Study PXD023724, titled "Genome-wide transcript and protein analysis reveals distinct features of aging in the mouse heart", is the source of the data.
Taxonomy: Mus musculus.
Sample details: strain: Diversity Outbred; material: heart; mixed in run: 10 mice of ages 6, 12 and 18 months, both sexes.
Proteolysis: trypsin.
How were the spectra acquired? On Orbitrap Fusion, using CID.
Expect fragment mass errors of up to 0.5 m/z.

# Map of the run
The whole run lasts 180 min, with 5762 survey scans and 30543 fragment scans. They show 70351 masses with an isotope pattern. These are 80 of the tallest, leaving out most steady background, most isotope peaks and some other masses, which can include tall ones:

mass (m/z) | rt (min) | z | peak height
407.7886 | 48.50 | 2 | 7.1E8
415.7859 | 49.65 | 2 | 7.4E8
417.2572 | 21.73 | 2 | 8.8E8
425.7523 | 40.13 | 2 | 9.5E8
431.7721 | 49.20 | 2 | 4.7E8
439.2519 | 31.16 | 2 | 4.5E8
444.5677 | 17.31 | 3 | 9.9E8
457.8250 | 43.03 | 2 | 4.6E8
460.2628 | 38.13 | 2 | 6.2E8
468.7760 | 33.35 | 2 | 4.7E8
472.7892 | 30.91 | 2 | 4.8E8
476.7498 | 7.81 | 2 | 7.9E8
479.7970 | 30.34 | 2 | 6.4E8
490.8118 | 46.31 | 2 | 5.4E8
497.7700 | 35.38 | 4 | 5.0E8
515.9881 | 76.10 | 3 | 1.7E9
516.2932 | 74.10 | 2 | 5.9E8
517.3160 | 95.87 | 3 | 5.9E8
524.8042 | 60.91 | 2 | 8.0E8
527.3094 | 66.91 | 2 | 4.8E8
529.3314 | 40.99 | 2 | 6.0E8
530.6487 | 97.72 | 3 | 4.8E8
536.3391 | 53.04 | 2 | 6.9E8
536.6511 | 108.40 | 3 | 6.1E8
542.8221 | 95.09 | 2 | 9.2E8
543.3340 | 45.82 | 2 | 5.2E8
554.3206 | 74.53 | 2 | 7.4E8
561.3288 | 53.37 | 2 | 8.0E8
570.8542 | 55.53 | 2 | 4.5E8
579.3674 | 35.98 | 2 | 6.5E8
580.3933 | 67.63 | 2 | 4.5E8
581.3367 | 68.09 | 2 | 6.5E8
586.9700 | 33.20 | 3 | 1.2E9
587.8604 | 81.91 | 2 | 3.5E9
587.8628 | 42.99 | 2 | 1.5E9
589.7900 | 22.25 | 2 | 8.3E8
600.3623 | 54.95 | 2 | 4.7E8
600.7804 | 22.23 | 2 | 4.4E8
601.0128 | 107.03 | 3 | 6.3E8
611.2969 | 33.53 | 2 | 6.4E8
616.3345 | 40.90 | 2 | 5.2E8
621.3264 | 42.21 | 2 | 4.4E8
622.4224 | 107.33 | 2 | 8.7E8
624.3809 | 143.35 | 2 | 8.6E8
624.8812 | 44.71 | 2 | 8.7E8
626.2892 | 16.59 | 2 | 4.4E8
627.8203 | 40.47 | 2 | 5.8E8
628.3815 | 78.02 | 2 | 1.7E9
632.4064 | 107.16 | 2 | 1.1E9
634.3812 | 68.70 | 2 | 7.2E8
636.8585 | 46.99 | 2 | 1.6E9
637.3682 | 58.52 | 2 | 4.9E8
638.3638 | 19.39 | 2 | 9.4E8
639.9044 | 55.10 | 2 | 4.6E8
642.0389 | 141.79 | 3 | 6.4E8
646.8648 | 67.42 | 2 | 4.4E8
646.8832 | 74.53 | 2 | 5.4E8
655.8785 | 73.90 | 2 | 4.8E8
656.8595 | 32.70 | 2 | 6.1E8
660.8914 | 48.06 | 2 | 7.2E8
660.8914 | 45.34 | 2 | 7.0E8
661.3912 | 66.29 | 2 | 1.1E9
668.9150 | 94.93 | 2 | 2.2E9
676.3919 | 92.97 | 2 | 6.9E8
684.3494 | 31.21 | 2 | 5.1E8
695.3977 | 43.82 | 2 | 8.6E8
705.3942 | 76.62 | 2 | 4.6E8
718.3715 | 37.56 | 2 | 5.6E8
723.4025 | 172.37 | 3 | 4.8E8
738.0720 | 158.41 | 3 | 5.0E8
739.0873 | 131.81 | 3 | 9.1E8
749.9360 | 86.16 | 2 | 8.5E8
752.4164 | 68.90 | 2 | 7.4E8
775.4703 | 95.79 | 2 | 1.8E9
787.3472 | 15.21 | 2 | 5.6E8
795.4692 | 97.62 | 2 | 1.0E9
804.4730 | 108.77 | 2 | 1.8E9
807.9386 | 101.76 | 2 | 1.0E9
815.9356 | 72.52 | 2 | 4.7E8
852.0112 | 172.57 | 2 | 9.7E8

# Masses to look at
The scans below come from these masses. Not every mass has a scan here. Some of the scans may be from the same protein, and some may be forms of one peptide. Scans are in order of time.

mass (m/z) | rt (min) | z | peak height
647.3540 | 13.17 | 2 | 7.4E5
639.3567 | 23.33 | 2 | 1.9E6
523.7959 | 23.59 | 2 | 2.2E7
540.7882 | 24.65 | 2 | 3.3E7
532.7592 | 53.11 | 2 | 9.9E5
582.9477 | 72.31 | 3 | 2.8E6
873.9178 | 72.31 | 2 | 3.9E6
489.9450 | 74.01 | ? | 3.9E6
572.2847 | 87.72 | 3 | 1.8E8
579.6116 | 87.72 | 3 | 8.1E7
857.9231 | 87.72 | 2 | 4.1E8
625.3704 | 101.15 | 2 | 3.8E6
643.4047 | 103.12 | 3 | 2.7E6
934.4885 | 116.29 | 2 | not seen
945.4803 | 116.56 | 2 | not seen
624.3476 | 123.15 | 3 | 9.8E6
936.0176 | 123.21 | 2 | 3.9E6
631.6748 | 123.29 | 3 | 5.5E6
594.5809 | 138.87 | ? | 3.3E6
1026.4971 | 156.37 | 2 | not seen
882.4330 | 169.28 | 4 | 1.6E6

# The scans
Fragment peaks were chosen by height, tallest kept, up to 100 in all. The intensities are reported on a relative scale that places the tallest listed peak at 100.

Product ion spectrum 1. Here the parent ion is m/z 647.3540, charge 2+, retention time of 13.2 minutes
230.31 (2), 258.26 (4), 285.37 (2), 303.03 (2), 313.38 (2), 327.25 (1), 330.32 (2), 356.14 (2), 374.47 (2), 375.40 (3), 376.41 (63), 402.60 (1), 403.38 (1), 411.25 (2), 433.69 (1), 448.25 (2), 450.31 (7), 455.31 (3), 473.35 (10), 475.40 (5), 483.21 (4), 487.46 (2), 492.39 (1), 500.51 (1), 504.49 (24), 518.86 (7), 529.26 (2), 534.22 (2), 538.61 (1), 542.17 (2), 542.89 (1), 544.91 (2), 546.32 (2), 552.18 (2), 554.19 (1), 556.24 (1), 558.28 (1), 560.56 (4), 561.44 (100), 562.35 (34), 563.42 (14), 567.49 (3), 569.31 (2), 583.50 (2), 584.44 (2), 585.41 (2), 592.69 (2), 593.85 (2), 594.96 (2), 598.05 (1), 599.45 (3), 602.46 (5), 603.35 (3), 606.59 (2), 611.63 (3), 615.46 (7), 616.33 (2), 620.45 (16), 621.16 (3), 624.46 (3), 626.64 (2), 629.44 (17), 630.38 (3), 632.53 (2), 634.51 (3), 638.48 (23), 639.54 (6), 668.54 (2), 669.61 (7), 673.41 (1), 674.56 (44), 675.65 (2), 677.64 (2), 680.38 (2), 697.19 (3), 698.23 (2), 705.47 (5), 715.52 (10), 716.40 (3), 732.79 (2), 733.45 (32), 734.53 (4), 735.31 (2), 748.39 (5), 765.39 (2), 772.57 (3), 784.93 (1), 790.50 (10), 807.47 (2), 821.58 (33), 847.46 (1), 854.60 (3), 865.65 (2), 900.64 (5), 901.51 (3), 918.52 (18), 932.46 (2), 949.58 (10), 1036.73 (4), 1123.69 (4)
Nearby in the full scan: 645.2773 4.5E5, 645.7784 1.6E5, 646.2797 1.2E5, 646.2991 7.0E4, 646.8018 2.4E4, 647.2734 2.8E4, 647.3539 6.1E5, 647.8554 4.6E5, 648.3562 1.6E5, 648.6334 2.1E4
Assignments:
  376.41 y1 +K[+229.1629]
  504.49 y2 +Q
  561.44 y3 +G
  674.56 y4 +I
  821.58 y5 +M[+15.9949]
  949.58 y6 +Q
  475.40 y6²⁺
  1036.73 y7 +S
  518.86 y7²⁺
  1123.69 y8 +S
  258.26 b3 +AVS
  473.35 b5 +SQ
  620.45 b6 +M[+15.9949]
  733.45 b7 +I
  790.50 b8 +G
  918.52 b9 +Q
  455.31 b5-H2O
  602.46 b6-H2O
  715.52 b7-H2O
  230.31 a3
  705.47 a7
  638.48 precursor-H2O²⁺
  562.35 y3 isotope
  675.65 y4 isotope
  734.53 b7 isotope
Peptide call: AVSSQM[+15.9949]IGQK[+229.1629]
Conf.: secure, 99%

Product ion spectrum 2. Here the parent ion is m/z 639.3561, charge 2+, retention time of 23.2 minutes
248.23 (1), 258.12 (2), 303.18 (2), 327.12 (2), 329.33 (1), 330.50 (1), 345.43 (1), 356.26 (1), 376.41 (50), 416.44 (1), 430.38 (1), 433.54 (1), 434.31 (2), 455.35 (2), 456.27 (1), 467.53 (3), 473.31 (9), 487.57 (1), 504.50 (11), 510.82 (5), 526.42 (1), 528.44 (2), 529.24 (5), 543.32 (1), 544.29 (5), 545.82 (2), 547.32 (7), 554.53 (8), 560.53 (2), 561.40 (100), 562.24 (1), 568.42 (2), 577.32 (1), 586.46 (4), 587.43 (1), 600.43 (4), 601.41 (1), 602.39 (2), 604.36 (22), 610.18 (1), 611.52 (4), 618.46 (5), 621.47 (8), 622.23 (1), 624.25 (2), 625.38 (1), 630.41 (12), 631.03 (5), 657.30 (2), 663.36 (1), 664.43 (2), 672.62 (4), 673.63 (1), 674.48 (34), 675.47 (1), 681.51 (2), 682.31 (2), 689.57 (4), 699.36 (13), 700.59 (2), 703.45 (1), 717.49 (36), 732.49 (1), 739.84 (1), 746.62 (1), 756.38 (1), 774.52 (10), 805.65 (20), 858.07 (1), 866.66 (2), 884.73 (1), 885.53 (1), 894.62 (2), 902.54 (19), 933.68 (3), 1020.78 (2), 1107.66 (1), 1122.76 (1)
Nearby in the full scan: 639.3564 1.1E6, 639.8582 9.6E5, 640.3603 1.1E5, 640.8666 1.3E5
Against scan 1, the neutral mass is about 16.00 Da lighter. The peaks in common include that scan's b5, y1, y2, y3 and y4. Moved by the same mass: scan 1's b6 to 604.36, b7 to 717.49, b8 to 774.52, b9 to 902.54, y5 to 805.65.
Assignments:
  376.41 y1 +K[+229.1629]
  504.50 y2 +Q
  561.40 y3 +G
  674.48 y4 +I
  805.65 y5 +M
  933.68 y6 +Q
  467.53 y6²⁺
  1020.78 y7 +S
  510.82 y7²⁺
  554.53 y8²⁺ +S
  473.31 b5
  604.36 b6 +M
  717.49 b7 +I
  774.52 b8 +G
  902.54 b9 +Q
  586.46 b6-H2O
  699.36 b7-H2O
  630.41 precursor-H2O²⁺
  562.24 y3 isotope
  675.47 y4 isotope
Peptide call: AVSSQMIGQK[+229.1629]
Conf.: secure, 99%

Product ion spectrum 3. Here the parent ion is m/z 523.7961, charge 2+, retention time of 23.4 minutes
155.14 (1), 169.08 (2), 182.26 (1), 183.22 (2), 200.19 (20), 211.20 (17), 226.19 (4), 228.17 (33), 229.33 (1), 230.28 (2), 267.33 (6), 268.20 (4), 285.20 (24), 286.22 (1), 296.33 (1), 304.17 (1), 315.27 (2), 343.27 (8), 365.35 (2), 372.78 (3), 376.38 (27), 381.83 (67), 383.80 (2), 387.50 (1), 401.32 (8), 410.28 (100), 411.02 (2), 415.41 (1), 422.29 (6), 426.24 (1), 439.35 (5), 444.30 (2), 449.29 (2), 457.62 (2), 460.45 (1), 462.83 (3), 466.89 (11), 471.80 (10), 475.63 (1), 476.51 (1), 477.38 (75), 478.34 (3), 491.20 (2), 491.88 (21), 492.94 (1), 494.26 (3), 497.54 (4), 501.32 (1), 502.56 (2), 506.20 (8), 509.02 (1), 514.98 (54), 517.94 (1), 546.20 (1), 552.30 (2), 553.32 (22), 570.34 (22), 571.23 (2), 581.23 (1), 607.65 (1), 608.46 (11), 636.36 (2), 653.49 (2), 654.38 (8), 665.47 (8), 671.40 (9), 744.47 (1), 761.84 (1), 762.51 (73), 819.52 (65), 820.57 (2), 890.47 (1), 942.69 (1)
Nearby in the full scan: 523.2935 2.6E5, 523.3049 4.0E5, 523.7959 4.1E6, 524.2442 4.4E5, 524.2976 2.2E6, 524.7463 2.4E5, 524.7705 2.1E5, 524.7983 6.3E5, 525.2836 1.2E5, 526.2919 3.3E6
Assignments:
  376.38 y1 +K[+229.1629]
  477.38 y2 +T
  608.46 y3 +M
  665.47 y4 +G
  762.51 y5 +P
  381.83 y5²⁺
  819.52 y6 +G
  410.28 y6²⁺
  466.89 y7²⁺ +L
  228.17 b2 +NL
  285.20 b3 +G
  439.35 b5 +PG
  570.34 b6 +M
  671.40 b7 +T
  372.78 y5-H2O²⁺
  401.32 y6-H2O²⁺
  211.20 b2-NH3
  267.33 b3-H2O
  365.35 b4-NH3
  422.29 b5-NH3
  553.32 b6-NH3
  654.38 b7-NH3
  200.19 a2
  514.98 precursor-H2O²⁺
  478.34 y2 isotope
  571.23 b6 isotope
  820.57 y6 isotope
Peptide call: NLGPGMTK[+229.1629]
Conf.: secure, 99%

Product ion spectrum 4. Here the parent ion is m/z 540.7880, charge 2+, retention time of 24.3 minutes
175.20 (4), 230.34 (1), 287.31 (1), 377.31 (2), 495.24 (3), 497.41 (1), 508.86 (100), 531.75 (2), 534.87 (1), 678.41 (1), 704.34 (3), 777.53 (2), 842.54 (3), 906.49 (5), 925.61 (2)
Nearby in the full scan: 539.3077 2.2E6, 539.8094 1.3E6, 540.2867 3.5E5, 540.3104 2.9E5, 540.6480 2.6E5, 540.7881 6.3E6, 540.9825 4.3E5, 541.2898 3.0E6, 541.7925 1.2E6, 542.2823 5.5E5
Assignments:
  175.20 y1 +R
  704.34 y6
  377.31 b1 +[+229.1629]-M[+15.9949]
  678.41 b4 +GPF
  777.53 b5 +V
  906.49 b6 +E
Peptide call: [+229.1629]-M[+15.9949]GPFVER
Conf.: probable, 90%

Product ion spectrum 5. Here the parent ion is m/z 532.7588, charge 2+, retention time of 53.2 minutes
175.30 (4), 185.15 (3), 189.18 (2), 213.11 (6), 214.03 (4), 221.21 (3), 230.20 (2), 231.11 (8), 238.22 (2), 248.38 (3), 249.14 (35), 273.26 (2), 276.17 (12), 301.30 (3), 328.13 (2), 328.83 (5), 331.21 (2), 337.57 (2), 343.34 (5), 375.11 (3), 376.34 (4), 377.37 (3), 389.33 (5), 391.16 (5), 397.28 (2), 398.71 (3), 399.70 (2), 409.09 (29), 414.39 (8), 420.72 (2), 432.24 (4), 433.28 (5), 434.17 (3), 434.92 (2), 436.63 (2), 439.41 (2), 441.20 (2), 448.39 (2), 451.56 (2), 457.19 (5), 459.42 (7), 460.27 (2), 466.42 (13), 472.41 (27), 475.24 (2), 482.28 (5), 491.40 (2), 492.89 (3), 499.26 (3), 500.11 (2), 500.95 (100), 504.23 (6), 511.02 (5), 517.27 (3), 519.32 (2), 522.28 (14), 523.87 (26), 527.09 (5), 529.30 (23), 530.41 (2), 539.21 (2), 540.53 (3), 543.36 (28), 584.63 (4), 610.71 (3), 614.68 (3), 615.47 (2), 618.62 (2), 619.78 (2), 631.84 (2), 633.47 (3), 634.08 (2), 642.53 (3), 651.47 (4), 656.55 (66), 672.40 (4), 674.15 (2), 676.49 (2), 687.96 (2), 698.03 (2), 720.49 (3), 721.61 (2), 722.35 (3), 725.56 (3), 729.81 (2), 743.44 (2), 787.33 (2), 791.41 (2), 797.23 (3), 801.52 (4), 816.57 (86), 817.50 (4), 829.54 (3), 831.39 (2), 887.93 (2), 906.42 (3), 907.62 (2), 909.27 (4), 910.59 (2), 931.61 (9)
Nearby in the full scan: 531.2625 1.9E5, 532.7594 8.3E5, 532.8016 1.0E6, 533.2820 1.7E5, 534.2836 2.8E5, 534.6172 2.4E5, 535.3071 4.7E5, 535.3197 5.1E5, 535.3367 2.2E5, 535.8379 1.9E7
Assignments:
  249.14 y2 +DD
  409.09 y3 +C[+57.0215]
  522.28 y4 +L
  722.35 y6 +AE
  343.34 b1 +[+229.1629]-I
  414.39 b2 +A
  543.36 b3 +E
  656.55 b4 +L
  816.57 b5 +C[+57.0215]
  931.61 b6 +D
  231.11 y2-H2O
  391.16 y3-H2O
  504.23 y4-H2O
  523.87 precursor-H2O²⁺
  817.50 b5 isotope
Peptide call: [+229.1629]-IAELC[+57.0215]DD
Conf.: secure, 99%

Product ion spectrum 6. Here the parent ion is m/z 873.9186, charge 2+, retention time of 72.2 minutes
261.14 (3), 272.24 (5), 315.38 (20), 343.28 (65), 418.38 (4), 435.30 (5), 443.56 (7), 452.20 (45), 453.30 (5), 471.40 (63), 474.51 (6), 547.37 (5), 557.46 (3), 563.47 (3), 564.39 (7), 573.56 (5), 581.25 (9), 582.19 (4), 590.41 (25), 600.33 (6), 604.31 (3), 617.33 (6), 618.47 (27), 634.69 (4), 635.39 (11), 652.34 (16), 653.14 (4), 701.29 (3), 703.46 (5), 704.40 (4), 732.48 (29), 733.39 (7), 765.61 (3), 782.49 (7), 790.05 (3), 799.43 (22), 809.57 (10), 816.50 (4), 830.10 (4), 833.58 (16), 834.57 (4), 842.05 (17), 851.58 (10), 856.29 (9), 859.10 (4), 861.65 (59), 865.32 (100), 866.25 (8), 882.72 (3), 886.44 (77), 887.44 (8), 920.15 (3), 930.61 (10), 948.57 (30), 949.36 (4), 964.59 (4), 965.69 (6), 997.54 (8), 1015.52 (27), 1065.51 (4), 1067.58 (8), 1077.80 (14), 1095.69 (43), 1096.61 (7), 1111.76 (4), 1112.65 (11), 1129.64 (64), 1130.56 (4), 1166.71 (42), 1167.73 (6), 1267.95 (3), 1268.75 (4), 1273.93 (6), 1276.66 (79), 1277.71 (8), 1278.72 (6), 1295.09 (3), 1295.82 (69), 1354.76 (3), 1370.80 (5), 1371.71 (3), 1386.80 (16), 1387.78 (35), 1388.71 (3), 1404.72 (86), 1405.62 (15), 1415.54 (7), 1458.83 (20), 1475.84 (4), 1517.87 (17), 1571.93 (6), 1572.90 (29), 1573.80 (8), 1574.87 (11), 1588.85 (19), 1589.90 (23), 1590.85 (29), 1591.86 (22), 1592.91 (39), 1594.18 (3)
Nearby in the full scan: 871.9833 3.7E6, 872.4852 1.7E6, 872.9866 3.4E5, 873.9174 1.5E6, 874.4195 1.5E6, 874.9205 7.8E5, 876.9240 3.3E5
Assignments:
  452.20 y3 +M[+31.9898]NR
  581.25 y4 +E
  652.34 y5 +A
  799.43 y6 +F
  886.44 y7 +S
  1015.52 y8 +E
  1129.64 y9 +N
  1276.66 y10 +F
  1404.72 y11 +Q
  343.28 b1 +[+229.1629]-I
  471.40 b2 +Q
  618.47 b3 +F
  732.48 b4 +N
  861.65 b5 +E
  948.57 b6 +S
  1095.69 b7 +F
  1166.71 b8 +A
  1295.82 b9 +E
  1458.83 b10 +M[+31.9898]
  1572.90 b11 +N
  272.24 y2-NH3
  435.30 y3-NH3
  564.39 y4-NH3
  635.39 y5-NH3
  782.49 y6-NH3
  997.54 y8-H2O
  930.61 b6-H2O
  1077.80 b7-H2O
  315.38 a1
  590.41 a3
  833.58 a5
  865.32 precursor-H2O²⁺
  453.30 y3 isotope
  582.19 y4 isotope
  733.39 b4 isotope
  887.44 y7 isotope
  1096.61 b7 isotope
  1130.56 y9 isotope
  1167.73 b8 isotope
  1405.62 y11 isotope
  1573.80 b11 isotope
Peptide call: [+229.1629]-IQFNESFAEM[+31.9898]NR
Conf.: probable, 90%

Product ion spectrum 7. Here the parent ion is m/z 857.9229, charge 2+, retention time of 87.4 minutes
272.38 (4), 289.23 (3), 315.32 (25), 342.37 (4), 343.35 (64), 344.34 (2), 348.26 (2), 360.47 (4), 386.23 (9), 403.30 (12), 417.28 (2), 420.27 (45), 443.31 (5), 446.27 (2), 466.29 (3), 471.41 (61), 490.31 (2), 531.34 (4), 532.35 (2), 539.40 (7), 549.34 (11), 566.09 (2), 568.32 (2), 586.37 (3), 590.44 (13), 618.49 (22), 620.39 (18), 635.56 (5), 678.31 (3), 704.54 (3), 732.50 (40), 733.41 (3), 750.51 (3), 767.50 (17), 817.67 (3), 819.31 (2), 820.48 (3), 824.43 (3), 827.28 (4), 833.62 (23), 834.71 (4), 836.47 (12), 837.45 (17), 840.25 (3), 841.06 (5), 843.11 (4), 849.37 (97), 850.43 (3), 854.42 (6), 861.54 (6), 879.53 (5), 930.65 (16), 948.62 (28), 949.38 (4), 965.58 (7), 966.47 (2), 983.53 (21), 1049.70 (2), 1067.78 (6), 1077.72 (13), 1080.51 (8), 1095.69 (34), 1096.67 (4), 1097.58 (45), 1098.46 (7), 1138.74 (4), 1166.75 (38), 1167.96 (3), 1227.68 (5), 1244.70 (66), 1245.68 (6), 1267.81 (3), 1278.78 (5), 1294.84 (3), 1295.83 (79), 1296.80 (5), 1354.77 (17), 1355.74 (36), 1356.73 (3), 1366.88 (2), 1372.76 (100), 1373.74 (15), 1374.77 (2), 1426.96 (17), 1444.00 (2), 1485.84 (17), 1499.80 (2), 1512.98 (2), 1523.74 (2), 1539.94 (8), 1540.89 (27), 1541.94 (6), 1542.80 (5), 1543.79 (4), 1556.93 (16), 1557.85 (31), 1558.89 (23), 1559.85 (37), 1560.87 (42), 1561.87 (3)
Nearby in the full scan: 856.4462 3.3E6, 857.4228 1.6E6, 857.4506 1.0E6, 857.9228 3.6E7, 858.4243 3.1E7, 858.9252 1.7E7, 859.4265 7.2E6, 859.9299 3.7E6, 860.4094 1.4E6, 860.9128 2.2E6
Compared with scan 6, this peptide measures about 31.99 Da lighter. Recurring here: that scan's b2, b3, b4, b5, b6, b7, b8 and b9. Shifted by that mass: that scan's b10 to 1426.96, b11 to 1540.89, y3 to 420.27, y4 to 549.34, y5 to 620.39.
Assignments:
  289.23 y2 +NR
  420.27 y3 +M
  549.34 y4 +E
  620.39 y5 +A
  767.50 y6 +F
  854.42 y7 +S
  983.53 y8 +E
  1097.58 y9 +N
  1244.70 y10 +F
  1372.76 y11 +Q
  343.35 b1 +[+229.1629]-I
  471.41 b2 +Q
  618.49 b3 +F
  732.50 b4 +N
  861.54 b5 +E
  948.62 b6 +S
  1095.69 b7 +F
  1166.75 b8 +A
  1295.83 b9 +E
  1426.96 b10 +M
  1540.89 b11 +N
  403.30 y3-NH3
  531.34 y4-H2O
  750.51 y6-NH3
  836.47 y7-H2O
  837.45 y7-NH3
  965.58 y8-H2O
  1080.51 y9-NH3
  1227.68 y10-NH3
  1354.77 y11-H2O
  930.65 b6-H2O
  1077.72 b7-H2O
  1278.78 b9-NH3
  1523.74 b11-NH3
  315.32 a1
  590.44 a3
  704.54 a4
  833.62 a5
  1138.74 a8
  1267.81 a9
  849.37 precursor-H2O²⁺
  733.41 b4 isotope
  1096.67 b7 isotope
  1098.46 y9 isotope
  1245.68 y10 isotope
  1296.80 b9 isotope
  1373.74 y11 isotope
  1541.94 b11 isotope
Peptide call: [+229.1629]-IQFNESFAEMNR
Conf.: secure, 99%

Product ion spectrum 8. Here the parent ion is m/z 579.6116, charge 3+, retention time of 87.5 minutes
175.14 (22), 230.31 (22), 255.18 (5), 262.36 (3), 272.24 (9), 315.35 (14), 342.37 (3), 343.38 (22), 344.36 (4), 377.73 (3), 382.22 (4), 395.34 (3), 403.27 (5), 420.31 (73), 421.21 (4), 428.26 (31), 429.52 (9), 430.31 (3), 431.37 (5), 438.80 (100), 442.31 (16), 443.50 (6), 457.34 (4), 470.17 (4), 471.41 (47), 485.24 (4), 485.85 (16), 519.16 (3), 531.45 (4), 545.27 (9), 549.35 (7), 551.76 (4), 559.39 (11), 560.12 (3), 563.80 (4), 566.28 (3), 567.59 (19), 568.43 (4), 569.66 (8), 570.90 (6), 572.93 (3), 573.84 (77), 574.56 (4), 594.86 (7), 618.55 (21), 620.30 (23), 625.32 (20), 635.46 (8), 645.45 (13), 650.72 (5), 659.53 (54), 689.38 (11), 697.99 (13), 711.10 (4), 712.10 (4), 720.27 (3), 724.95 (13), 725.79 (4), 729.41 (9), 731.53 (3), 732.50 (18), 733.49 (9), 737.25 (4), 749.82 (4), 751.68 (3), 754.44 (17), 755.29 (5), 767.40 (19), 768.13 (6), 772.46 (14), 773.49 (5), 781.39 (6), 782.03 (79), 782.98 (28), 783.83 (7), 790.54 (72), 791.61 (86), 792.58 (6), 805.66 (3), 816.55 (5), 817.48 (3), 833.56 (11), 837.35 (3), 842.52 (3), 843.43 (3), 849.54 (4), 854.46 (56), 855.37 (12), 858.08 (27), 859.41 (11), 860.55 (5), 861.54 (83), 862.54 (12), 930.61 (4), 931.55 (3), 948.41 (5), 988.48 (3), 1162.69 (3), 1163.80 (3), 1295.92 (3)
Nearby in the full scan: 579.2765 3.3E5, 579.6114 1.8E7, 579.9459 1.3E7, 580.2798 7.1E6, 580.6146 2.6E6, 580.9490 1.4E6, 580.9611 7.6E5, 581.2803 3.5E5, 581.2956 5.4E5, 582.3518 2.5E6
Assignments: none
Peptide call: no peptide assigned

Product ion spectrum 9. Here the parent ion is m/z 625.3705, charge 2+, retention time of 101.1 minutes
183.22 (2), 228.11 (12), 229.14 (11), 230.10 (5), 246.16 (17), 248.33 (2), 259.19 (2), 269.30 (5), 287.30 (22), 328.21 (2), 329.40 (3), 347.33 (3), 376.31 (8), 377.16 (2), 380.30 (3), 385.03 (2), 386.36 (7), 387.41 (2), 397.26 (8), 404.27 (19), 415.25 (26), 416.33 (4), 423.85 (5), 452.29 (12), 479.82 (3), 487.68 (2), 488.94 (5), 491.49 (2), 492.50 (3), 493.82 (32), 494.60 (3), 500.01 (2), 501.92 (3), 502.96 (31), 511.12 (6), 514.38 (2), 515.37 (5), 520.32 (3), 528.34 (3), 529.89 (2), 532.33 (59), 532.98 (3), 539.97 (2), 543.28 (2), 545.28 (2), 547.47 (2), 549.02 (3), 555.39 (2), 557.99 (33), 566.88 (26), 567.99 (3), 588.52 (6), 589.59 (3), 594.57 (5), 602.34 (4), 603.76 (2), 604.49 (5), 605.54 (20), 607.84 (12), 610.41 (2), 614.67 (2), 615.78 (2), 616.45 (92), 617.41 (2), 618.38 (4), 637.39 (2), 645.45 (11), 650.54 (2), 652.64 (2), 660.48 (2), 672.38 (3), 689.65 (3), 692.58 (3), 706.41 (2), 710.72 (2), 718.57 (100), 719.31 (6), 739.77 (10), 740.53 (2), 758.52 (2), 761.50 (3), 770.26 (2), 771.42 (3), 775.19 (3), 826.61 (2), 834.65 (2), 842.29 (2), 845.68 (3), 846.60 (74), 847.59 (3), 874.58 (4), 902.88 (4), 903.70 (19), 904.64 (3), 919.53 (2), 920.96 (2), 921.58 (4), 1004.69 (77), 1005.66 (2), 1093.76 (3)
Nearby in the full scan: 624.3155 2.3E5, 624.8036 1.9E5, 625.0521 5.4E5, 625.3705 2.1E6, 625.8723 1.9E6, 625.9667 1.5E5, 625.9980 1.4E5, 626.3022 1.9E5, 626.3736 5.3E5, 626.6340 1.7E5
Assignments:
  246.16 y2 +QV
  347.33 y3 +T
  404.27 y4 +G
  532.33 y5 +Q
  645.45 y6 +I
  758.52 y7 +L
  921.58 y8 +Y
  329.40 b1 +[+229.1629]-V
  492.50 b2 +Y
  605.54 b3 +L
  718.57 b4 +I
  846.60 b5 +Q
  903.70 b6 +G
  1004.69 b7 +T
  228.11 y2-H2O
  386.36 y4-H2O
  514.38 y5-H2O
  515.37 y5-NH3
  616.45 precursor-H2O²⁺
  387.41 y4-H2O isotope
  847.59 b5 isotope
  1005.66 b7 isotope
Peptide call: [+229.1629]-VYLIQGTQV
Conf.: secure, 99%

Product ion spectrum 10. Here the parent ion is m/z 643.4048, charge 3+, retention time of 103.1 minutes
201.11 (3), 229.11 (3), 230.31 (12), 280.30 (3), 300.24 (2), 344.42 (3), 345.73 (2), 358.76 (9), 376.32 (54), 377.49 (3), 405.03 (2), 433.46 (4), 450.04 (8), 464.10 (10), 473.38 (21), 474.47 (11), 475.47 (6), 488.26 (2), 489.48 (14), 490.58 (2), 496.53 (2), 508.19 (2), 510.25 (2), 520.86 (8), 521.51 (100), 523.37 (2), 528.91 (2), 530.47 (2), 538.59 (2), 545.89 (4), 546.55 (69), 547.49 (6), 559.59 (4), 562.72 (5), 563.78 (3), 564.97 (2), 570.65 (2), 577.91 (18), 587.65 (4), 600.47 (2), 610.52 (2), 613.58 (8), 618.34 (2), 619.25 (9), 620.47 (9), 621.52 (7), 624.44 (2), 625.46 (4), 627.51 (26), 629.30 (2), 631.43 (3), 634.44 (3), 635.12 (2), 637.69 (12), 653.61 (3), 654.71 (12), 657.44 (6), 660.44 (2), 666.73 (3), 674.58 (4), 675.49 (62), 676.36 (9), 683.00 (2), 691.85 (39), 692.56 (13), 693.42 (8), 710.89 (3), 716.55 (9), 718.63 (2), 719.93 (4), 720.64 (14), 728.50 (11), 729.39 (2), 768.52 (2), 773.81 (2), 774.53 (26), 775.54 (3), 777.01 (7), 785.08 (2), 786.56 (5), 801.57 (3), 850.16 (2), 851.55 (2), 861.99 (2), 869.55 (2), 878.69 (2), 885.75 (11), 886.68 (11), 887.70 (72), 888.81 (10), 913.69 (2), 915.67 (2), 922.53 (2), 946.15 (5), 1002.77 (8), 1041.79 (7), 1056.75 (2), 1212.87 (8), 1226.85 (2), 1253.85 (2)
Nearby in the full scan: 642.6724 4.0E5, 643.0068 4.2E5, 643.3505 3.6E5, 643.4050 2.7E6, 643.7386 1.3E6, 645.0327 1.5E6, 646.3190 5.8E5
Assignments:
  376.32 y1 +K[+229.1629]
  489.48 y2 +I
  546.55 y3 +G
  675.49 y4 +E
  774.53 y5 +V
  887.70 y6 +I
  1002.77 y7 +D
  1212.87 y9 +PI
  587.65 b1 +[+229.1629]-K[+229.1629]
  716.55 b2 +E
  358.76 b2²⁺
  464.10 b4²⁺ +PI
  1041.79 b5 +D
  521.51 b5²⁺
  577.91 b6²⁺ +I
  1253.85 b7 +V
  627.51 b7²⁺
  691.85 b8²⁺ +E
  720.64 b9²⁺ +G
  777.01 b10²⁺ +I
  559.59 a1
  637.69 precursor-H2O³⁺
  377.49 y1 isotope
  490.58 y2 isotope
  547.49 y3 isotope
  676.36 y4 isotope
  775.54 y5 isotope
  888.81 y6 isotope
Peptide call: [+229.1629]-K[+229.1629]EPIDIVEGIK[+229.1629]
Conf.: secure, 99%

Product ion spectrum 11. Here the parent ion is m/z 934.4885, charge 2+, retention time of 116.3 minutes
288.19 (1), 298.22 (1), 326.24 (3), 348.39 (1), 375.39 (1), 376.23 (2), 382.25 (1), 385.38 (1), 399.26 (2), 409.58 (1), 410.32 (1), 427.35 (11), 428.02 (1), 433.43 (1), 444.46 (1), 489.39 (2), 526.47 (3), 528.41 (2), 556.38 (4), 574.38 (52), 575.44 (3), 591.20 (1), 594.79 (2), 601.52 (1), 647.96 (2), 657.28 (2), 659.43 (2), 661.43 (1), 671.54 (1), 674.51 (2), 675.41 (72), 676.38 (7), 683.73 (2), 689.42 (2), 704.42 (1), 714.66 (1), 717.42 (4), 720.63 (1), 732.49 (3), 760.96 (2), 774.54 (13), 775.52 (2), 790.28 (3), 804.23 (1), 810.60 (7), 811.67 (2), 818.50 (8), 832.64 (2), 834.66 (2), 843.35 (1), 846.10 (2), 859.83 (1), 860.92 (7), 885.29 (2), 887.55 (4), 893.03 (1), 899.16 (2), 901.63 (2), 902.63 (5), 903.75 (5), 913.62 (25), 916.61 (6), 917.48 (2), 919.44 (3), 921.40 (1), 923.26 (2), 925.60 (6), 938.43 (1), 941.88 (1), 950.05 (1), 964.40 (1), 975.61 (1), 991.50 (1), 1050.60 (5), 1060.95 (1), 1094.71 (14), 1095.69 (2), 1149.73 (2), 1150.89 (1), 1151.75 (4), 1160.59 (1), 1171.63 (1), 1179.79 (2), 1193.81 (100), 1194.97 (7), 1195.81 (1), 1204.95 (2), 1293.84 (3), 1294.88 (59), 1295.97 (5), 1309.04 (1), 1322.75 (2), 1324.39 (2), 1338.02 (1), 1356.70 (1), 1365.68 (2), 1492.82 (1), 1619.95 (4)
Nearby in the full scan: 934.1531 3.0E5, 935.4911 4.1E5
Assignments:
  574.38 y5
  675.41 y6 +T
  774.54 y7 +V
  1050.60 y9 +LY
  1151.75 y10 +T
  717.42 b5
  818.50 b6 +T
  1094.71 b8 +LY
  1193.81 b9 +V
  1294.88 b10 +T
  1619.95 b13 +PEV
  556.38 y5-H2O
  913.62 b7-H2O
  925.60 precursor-H2O²⁺
  575.44 y5 isotope
  676.38 y6 isotope
  775.52 y7 isotope
  1095.69 b8 isotope
  1194.97 b9 isotope
  1295.97 b10 isotope
Peptide call: [+229.1629]-GSETLTLYVTPEVTE
Conf.: secure, 99%

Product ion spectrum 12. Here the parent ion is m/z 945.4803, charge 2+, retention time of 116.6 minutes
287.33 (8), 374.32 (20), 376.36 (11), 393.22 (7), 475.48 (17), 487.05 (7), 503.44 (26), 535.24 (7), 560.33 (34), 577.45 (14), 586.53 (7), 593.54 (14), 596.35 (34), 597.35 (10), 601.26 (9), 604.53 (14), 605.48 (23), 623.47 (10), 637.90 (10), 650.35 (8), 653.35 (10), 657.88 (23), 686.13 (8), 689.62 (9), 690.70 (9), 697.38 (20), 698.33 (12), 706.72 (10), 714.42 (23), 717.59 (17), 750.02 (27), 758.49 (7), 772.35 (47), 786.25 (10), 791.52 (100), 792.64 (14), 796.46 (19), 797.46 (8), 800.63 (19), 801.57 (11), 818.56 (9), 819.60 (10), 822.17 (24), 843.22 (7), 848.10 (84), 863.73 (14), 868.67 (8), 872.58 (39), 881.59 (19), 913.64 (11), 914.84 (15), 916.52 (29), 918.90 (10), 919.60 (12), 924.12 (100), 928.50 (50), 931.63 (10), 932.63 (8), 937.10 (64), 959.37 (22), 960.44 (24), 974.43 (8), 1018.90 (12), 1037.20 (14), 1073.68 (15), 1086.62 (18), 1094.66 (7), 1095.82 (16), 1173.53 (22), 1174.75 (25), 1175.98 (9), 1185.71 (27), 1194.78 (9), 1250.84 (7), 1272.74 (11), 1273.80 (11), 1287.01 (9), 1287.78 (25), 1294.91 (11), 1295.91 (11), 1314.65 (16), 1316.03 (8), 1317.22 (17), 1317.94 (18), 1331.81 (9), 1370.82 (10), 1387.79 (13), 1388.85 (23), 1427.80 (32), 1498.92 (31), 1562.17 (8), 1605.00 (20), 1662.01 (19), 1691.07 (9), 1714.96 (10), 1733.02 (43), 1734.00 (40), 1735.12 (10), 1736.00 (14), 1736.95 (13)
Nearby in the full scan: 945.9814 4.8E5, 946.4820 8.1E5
Relative to scan 11, this peptide measures about 21.98 Da heavier. Shared peaks include that scan's b5, b6 and b8. Shifted by that mass: scan 11's y5 to 596.35, y6 to 697.38, y7 to 796.46, y10 to 1173.53.
Assignments:
  596.35 y5
  697.38 y6 +T
  796.46 y7 +V
  959.37 y8 +Y
  1173.53 y10 +TL
  1387.79 y12 +TL
  287.33 b1 +[+229.1629]-G
  374.32 b2 +S
  503.44 b3 +E
  604.53 b4 +T
  717.59 b5 +L
  818.56 b6 +T
  931.63 b7 +L
  1094.66 b8 +Y
  586.53 b4-H2O
  913.64 b7-H2O
  597.35 y5 isotope
  698.33 y6 isotope
  797.46 y7 isotope
  932.63 b7 isotope
Peptide call: [+229.1629]-GSETLTLYVTPEVTE plus a sodium ion in place of a proton (+21.982 Da), site not determined
Conf.: probable, 90%

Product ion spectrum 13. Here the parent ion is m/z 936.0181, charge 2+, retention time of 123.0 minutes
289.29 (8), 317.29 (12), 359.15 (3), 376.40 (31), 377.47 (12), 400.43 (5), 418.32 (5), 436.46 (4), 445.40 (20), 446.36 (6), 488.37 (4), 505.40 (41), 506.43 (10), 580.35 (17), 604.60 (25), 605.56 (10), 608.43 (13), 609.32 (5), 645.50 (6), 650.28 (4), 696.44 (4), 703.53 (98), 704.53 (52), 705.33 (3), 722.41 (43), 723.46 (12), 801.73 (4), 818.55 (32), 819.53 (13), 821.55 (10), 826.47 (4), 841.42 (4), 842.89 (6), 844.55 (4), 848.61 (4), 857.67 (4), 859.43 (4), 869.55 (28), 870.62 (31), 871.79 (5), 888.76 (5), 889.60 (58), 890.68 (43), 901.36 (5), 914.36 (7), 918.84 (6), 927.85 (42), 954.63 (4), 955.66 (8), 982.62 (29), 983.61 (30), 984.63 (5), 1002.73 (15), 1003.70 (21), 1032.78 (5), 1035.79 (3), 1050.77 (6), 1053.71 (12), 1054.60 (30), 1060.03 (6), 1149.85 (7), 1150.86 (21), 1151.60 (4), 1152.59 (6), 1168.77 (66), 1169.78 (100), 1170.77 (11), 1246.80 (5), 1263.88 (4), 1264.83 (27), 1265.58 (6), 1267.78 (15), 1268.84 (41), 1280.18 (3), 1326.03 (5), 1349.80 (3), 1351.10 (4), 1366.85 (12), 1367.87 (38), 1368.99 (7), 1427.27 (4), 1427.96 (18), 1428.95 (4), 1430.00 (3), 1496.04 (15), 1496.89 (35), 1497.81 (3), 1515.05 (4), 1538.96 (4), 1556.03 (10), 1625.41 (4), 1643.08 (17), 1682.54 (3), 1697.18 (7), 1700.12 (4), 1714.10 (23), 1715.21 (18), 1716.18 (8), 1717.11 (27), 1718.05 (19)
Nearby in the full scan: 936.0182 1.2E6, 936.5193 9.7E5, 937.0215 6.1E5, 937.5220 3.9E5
Assignments:
  376.40 y1 +K[+229.1629]
  505.40 y2 +E
  604.60 y3 +V
  703.53 y4 +V
  818.55 y5 +D
  889.60 y6 +A
  1002.73 y7 +I
  1149.85 y8 +F
  1263.88 y9 +N
  317.29 b1 +[+229.1629]-S
  608.43 b3 +QY
  722.41 b4 +N
  869.55 b5 +F
  982.62 b6 +I
  1053.71 b7 +A
  1168.77 b8 +D
  1267.78 b9 +V
  1366.85 b10 +V
  488.37 y2-NH3
  1246.80 y9-NH3
  1151.60 b8-NH3
  1349.80 b10-NH3
  289.29 a1
  580.35 a3
  954.63 a6
  445.40 b2 or y6²⁺
  506.43 y2 isotope
  605.56 y3 isotope
  609.32 b3 isotope
  704.53 y4 isotope
  723.46 b4 isotope
  819.53 y5 isotope
Peptide call: [+229.1629]-SQYNFIADVVEK[+229.1629]
Conf.: secure, 99%

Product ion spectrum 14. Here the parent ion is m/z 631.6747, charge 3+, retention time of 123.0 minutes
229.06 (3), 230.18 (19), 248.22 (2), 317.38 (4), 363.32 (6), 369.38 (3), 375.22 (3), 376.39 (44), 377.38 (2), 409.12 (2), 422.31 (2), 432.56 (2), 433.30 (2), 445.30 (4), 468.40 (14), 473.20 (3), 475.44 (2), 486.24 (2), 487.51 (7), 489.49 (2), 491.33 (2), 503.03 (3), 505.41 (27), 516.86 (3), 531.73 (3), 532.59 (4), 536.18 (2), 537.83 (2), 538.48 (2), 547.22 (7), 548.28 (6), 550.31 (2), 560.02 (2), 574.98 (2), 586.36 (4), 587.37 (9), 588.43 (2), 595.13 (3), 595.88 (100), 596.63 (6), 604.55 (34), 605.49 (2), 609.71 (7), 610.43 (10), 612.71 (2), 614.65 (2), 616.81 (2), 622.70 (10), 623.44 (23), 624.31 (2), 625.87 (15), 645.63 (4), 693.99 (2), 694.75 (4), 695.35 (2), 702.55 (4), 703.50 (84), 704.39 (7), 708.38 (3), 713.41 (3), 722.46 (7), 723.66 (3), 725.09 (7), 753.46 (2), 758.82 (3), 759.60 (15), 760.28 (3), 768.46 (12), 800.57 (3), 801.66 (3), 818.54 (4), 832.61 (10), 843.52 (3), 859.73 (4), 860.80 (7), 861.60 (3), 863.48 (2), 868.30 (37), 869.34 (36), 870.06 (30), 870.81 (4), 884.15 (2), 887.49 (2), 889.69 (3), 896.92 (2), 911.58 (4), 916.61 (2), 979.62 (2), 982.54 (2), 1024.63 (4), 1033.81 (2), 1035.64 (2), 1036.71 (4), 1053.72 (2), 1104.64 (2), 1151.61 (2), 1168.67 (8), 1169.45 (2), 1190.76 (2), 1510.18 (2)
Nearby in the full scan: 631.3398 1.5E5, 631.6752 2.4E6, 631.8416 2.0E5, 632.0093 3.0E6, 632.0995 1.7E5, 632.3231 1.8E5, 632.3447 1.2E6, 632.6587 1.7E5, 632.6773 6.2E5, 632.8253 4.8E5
Relative to scan 13, the neutral mass is about 21.98 Da heavier. Recurring here: that scan's b1, b4, b6, b7, y1, y2, y3 and y4. Shifted by that mass: scan 13's b8 to 1190.76, y6 to 911.58, y7 to 1024.63.
Assignments:
  376.39 y1 +K[+229.1629]
  505.41 y2 +E
  604.55 y3 +V
  703.50 y4 +V
  911.58 y6 +AD[+21.9819]
  1024.63 y7 +I
  725.09 y10²⁺ +YNF
  317.38 b1 +[+229.1629]-S
  445.30 b2 +Q
  722.46 b4 +YN
  982.54 b6 +FI
  1053.72 b7 +A
  1190.76 b8 +D[+21.9819]
  595.88 b8²⁺
  759.60 b11²⁺ +VVE
  625.87 precursor-H2O³⁺
  377.38 y1 isotope
  605.49 y3 isotope
  723.66 b4 isotope
Peptide call: [+229.1629]-SQYNFIADVVEK[+229.1629] plus a sodium ion in place of a proton (+21.982 Da), site not determined
Conf.: probable, 90%

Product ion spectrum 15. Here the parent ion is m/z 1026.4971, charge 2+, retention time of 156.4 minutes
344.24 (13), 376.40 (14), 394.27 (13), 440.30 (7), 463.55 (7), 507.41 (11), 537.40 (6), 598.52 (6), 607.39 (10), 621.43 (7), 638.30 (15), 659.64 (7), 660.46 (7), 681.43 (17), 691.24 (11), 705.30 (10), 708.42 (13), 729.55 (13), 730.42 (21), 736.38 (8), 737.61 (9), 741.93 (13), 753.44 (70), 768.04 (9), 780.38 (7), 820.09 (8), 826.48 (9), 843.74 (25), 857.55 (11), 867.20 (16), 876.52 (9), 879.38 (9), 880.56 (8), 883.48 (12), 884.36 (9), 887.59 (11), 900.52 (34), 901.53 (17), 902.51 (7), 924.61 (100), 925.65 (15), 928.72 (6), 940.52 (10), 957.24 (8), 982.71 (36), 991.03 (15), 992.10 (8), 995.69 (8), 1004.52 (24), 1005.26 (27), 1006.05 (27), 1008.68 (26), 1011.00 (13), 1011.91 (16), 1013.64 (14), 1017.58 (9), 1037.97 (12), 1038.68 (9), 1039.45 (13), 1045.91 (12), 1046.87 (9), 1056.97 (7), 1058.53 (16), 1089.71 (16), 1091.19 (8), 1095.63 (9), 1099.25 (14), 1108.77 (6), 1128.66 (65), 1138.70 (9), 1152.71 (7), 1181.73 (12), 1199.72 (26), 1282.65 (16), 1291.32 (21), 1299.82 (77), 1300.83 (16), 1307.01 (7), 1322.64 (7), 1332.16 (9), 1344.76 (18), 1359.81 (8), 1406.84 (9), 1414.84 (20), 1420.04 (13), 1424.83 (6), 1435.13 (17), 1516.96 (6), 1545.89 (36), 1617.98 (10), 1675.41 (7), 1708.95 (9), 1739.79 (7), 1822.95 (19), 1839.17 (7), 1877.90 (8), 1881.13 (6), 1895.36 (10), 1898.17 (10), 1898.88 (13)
Assignments:
  607.39 y5
  924.61 y8 +SET
  1152.71 y10 +LD
  1299.82 y11 +F
  1414.84 y12 +D
  1545.89 y13 +M
  1708.95 y14 +Y
  344.24 b1 +[+229.1629]-N
  507.41 b2 +Y
  638.30 b3 +M
  753.44 b4 +D
  900.52 b5 +F
  1013.64 b6 +L
  1128.66 b7 +D
  1344.76 b9 +SE
  1516.96 b11 +TA
  1617.98 b12 +T
  1877.90 b14 +FI
  621.43 b3-NH3
  736.38 b4-NH3
  883.48 b5-NH3
  995.69 b6-H2O
  1017.58 precursor-H2O²⁺
  901.53 b5 isotope
  925.65 y8 isotope
  1300.83 y11 isotope
Peptide call: [+229.1629]-NYMDFLDSETATFIR
Conf.: secure, 99%

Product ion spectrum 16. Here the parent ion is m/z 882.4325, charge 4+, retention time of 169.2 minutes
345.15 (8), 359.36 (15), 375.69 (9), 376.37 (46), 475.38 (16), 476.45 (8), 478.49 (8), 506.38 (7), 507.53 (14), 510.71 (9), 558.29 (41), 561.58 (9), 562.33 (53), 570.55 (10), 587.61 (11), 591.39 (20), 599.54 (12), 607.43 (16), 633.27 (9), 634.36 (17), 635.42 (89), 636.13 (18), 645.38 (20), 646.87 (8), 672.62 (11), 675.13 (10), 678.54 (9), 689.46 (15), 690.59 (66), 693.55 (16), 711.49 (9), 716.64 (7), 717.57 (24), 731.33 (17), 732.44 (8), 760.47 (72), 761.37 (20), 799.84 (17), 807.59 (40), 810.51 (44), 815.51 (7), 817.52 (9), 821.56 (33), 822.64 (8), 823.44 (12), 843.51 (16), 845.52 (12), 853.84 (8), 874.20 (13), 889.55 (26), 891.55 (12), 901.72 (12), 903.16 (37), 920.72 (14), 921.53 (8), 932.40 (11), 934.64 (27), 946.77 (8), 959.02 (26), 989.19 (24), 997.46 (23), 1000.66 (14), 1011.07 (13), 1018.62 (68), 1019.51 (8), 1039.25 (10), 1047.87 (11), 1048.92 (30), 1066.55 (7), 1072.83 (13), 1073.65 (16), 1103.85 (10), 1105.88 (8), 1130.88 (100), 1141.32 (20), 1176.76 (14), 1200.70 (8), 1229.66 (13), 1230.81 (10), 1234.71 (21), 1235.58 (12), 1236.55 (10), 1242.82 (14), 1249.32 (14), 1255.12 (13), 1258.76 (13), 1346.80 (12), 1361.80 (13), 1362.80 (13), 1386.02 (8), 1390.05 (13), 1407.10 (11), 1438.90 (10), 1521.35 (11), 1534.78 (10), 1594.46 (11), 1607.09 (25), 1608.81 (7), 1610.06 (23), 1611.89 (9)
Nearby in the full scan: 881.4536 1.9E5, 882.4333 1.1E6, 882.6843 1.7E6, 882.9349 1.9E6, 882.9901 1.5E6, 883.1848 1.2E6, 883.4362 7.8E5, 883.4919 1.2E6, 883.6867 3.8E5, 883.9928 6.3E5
Assignments:
  376.37 y1 +K[+229.1629]
  475.38 y2 +V
  562.33 y3 +S
  690.59 y4 +Q
  821.56 y5 +M
  934.64 y6 +L
  1176.76 y8 +QN
  1361.80 y10 +NA
  997.46 y15²⁺
  1047.87 y16²⁺ +T
  1255.12 y20²⁺
  1066.55 y26³⁺
  558.29 b3 +[+229.1629]-TNI
  645.38 b4 +S
  760.47 b5 +D
  889.55 b6 +E
  1018.62 b7 +E
  1234.71 b9 +SE
  1362.80 b10 +Q
  1534.78 b12 +AT
  843.51 b13²⁺ +E[+21.9819]
  359.36 y1-NH3
  1000.66 b7-H2O
  761.37 b5 isotope
  822.64 y5 isotope
  1019.51 b7 isotope
  1235.58 b9 isotope
Peptide call: [+229.1629]-TNISDEESEQATEMLVHNAQNLMQSVK[+229.1629] and a sodium ion in place of a proton (+21.982 Da), position not fixed by the fragments
Conf.: probable, 90%

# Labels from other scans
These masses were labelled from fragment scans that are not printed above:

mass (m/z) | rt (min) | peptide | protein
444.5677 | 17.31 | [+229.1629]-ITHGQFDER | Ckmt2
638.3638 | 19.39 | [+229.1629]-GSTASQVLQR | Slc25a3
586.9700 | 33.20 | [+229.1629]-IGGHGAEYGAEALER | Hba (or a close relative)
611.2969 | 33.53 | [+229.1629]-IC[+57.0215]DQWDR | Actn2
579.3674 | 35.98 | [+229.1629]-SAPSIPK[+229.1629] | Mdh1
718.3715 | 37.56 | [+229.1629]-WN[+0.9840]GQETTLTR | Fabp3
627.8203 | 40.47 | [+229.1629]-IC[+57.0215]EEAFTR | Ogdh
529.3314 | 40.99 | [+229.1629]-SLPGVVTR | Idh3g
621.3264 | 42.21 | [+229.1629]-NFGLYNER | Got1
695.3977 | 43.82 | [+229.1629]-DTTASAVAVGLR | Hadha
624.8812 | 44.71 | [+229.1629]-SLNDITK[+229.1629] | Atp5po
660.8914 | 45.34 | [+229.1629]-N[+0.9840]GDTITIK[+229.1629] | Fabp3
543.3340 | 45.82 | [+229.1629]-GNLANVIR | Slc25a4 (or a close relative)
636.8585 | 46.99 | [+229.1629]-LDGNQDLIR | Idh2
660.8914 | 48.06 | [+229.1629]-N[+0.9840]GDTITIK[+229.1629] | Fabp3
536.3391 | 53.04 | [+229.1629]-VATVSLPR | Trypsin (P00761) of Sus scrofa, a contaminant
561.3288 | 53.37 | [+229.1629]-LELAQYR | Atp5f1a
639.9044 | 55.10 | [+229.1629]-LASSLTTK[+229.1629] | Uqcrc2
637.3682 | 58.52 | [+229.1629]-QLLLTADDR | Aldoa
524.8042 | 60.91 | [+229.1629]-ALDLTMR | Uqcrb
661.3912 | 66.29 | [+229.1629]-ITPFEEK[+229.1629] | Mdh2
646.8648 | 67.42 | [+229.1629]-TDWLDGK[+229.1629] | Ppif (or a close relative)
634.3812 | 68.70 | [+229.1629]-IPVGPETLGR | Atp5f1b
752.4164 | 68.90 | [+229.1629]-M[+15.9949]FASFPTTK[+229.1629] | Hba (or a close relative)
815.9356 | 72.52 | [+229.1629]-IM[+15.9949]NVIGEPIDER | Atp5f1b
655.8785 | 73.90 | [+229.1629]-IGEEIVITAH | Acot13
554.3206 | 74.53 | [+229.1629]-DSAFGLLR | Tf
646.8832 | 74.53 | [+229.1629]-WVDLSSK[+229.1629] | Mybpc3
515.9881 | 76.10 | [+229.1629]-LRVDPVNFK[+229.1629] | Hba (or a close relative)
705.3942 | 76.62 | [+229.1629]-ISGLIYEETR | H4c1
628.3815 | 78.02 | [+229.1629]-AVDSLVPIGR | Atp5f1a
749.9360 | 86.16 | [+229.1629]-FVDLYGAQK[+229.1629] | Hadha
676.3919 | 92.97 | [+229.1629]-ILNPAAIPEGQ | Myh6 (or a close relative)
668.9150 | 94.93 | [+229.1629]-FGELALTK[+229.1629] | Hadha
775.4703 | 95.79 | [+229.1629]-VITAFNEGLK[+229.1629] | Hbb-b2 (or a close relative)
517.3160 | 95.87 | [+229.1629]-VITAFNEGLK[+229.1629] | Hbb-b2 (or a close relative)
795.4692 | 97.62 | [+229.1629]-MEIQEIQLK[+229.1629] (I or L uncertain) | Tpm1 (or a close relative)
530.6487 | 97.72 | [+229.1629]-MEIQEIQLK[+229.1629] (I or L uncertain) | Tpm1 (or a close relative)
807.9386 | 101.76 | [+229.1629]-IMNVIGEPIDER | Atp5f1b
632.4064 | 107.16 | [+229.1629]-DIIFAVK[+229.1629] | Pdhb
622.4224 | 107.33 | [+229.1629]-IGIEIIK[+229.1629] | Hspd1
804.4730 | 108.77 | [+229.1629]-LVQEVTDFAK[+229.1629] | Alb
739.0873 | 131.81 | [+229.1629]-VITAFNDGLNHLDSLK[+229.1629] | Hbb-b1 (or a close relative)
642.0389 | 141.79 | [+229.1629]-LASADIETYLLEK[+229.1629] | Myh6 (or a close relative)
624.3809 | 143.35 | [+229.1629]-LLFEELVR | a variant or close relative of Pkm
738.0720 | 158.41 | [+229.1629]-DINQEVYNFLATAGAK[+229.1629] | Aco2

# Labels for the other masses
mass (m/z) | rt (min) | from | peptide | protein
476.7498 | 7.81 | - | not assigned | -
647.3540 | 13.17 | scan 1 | AVSSQM[+15.9949]IGQK[+229.1629] | Sucla2
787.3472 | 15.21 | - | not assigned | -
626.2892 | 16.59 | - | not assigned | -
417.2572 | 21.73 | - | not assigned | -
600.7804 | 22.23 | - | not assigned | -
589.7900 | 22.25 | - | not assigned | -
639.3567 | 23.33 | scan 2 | AVSSQMIGQK[+229.1629] | Sucla2
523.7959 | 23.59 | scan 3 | NLGPGMTK[+229.1629] | Vcl
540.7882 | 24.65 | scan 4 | [+229.1629]-M[+15.9949]GPFVER | Ehd2
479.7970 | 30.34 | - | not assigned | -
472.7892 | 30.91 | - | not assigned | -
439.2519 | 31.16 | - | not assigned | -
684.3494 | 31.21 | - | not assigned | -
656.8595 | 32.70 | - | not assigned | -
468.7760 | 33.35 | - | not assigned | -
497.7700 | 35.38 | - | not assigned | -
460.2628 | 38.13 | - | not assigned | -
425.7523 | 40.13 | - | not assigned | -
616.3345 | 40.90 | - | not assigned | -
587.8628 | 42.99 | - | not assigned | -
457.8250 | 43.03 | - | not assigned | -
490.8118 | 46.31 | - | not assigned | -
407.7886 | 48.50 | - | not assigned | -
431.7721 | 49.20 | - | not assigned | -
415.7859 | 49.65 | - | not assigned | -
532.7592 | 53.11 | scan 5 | [+229.1629]-IAELC[+57.0215]DD | Vcl
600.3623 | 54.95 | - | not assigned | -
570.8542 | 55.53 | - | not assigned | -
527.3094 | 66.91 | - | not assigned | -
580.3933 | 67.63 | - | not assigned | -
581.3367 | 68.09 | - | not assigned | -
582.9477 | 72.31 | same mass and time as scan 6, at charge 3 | [+229.1629]-IQFNESFAEM[+31.9898]NR | Cox4i1
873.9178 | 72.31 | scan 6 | [+229.1629]-IQFNESFAEM[+31.9898]NR | Cox4i1
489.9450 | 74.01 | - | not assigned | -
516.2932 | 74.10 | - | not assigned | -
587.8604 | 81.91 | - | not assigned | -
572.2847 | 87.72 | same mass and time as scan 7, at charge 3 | [+229.1629]-IQFNESFAEMNR | Cox4i1
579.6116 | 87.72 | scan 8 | not assigned | -
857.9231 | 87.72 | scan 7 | [+229.1629]-IQFNESFAEMNR | Cox4i1
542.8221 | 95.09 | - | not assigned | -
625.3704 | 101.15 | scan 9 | [+229.1629]-VYLIQGTQV | Hpx
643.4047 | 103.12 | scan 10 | [+229.1629]-K[+229.1629]EPIDIVEGIK[+229.1629] | Sucla2
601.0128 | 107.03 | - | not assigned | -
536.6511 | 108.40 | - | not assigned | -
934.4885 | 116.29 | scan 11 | [+229.1629]-GSETLTLYVTPEVTE | Htra2
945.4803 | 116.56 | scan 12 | [+229.1629]-GSETLTLYVTPEVTE + a sodium ion in place of a proton (+21.982 Da) (site open) | Htra2
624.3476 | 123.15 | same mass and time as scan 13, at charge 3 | [+229.1629]-SQYNFIADVVEK[+229.1629] | Htra2
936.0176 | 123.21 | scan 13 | [+229.1629]-SQYNFIADVVEK[+229.1629] | Htra2
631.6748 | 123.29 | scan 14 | [+229.1629]-SQYNFIADVVEK[+229.1629] with a sodium ion in place of a proton (+21.982 Da); the site is not settled | Htra2
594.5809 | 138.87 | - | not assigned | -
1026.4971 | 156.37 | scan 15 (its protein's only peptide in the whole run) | [+229.1629]-NYMDFLDSETATFIR | Elp1 (rests on one peptide)
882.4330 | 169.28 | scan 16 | [+229.1629]-TNISDEESEQATEMLVHNAQNLMQSVK[+229.1629] + a sodium ion in place of a proton (+21.982 Da) (site open) | Vcl
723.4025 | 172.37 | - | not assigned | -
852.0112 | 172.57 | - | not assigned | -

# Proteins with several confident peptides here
- Scans 1, 2 and 10: 2 peptides of Succinate--CoA ligase [ADP-forming] subunit beta, mitochondrial (Sucla2, Q9Z2I9). These scans cover residues 130-139 and 205-215 of its 463 residues.
- Scans 3, 5 and 16: 3 peptides of Vinculin (Vcl, Q64727). These scans cover residues 163-170, 418-424 and 1009-1035 of its 1066 residues.
- Scans 11, 12, 13 and 14: 2 peptides of Serine protease HTRA2, mitochondrial (Htra2, Q9JIY5). These scans cover residues 145-156 and 444-458 of its 458 residues.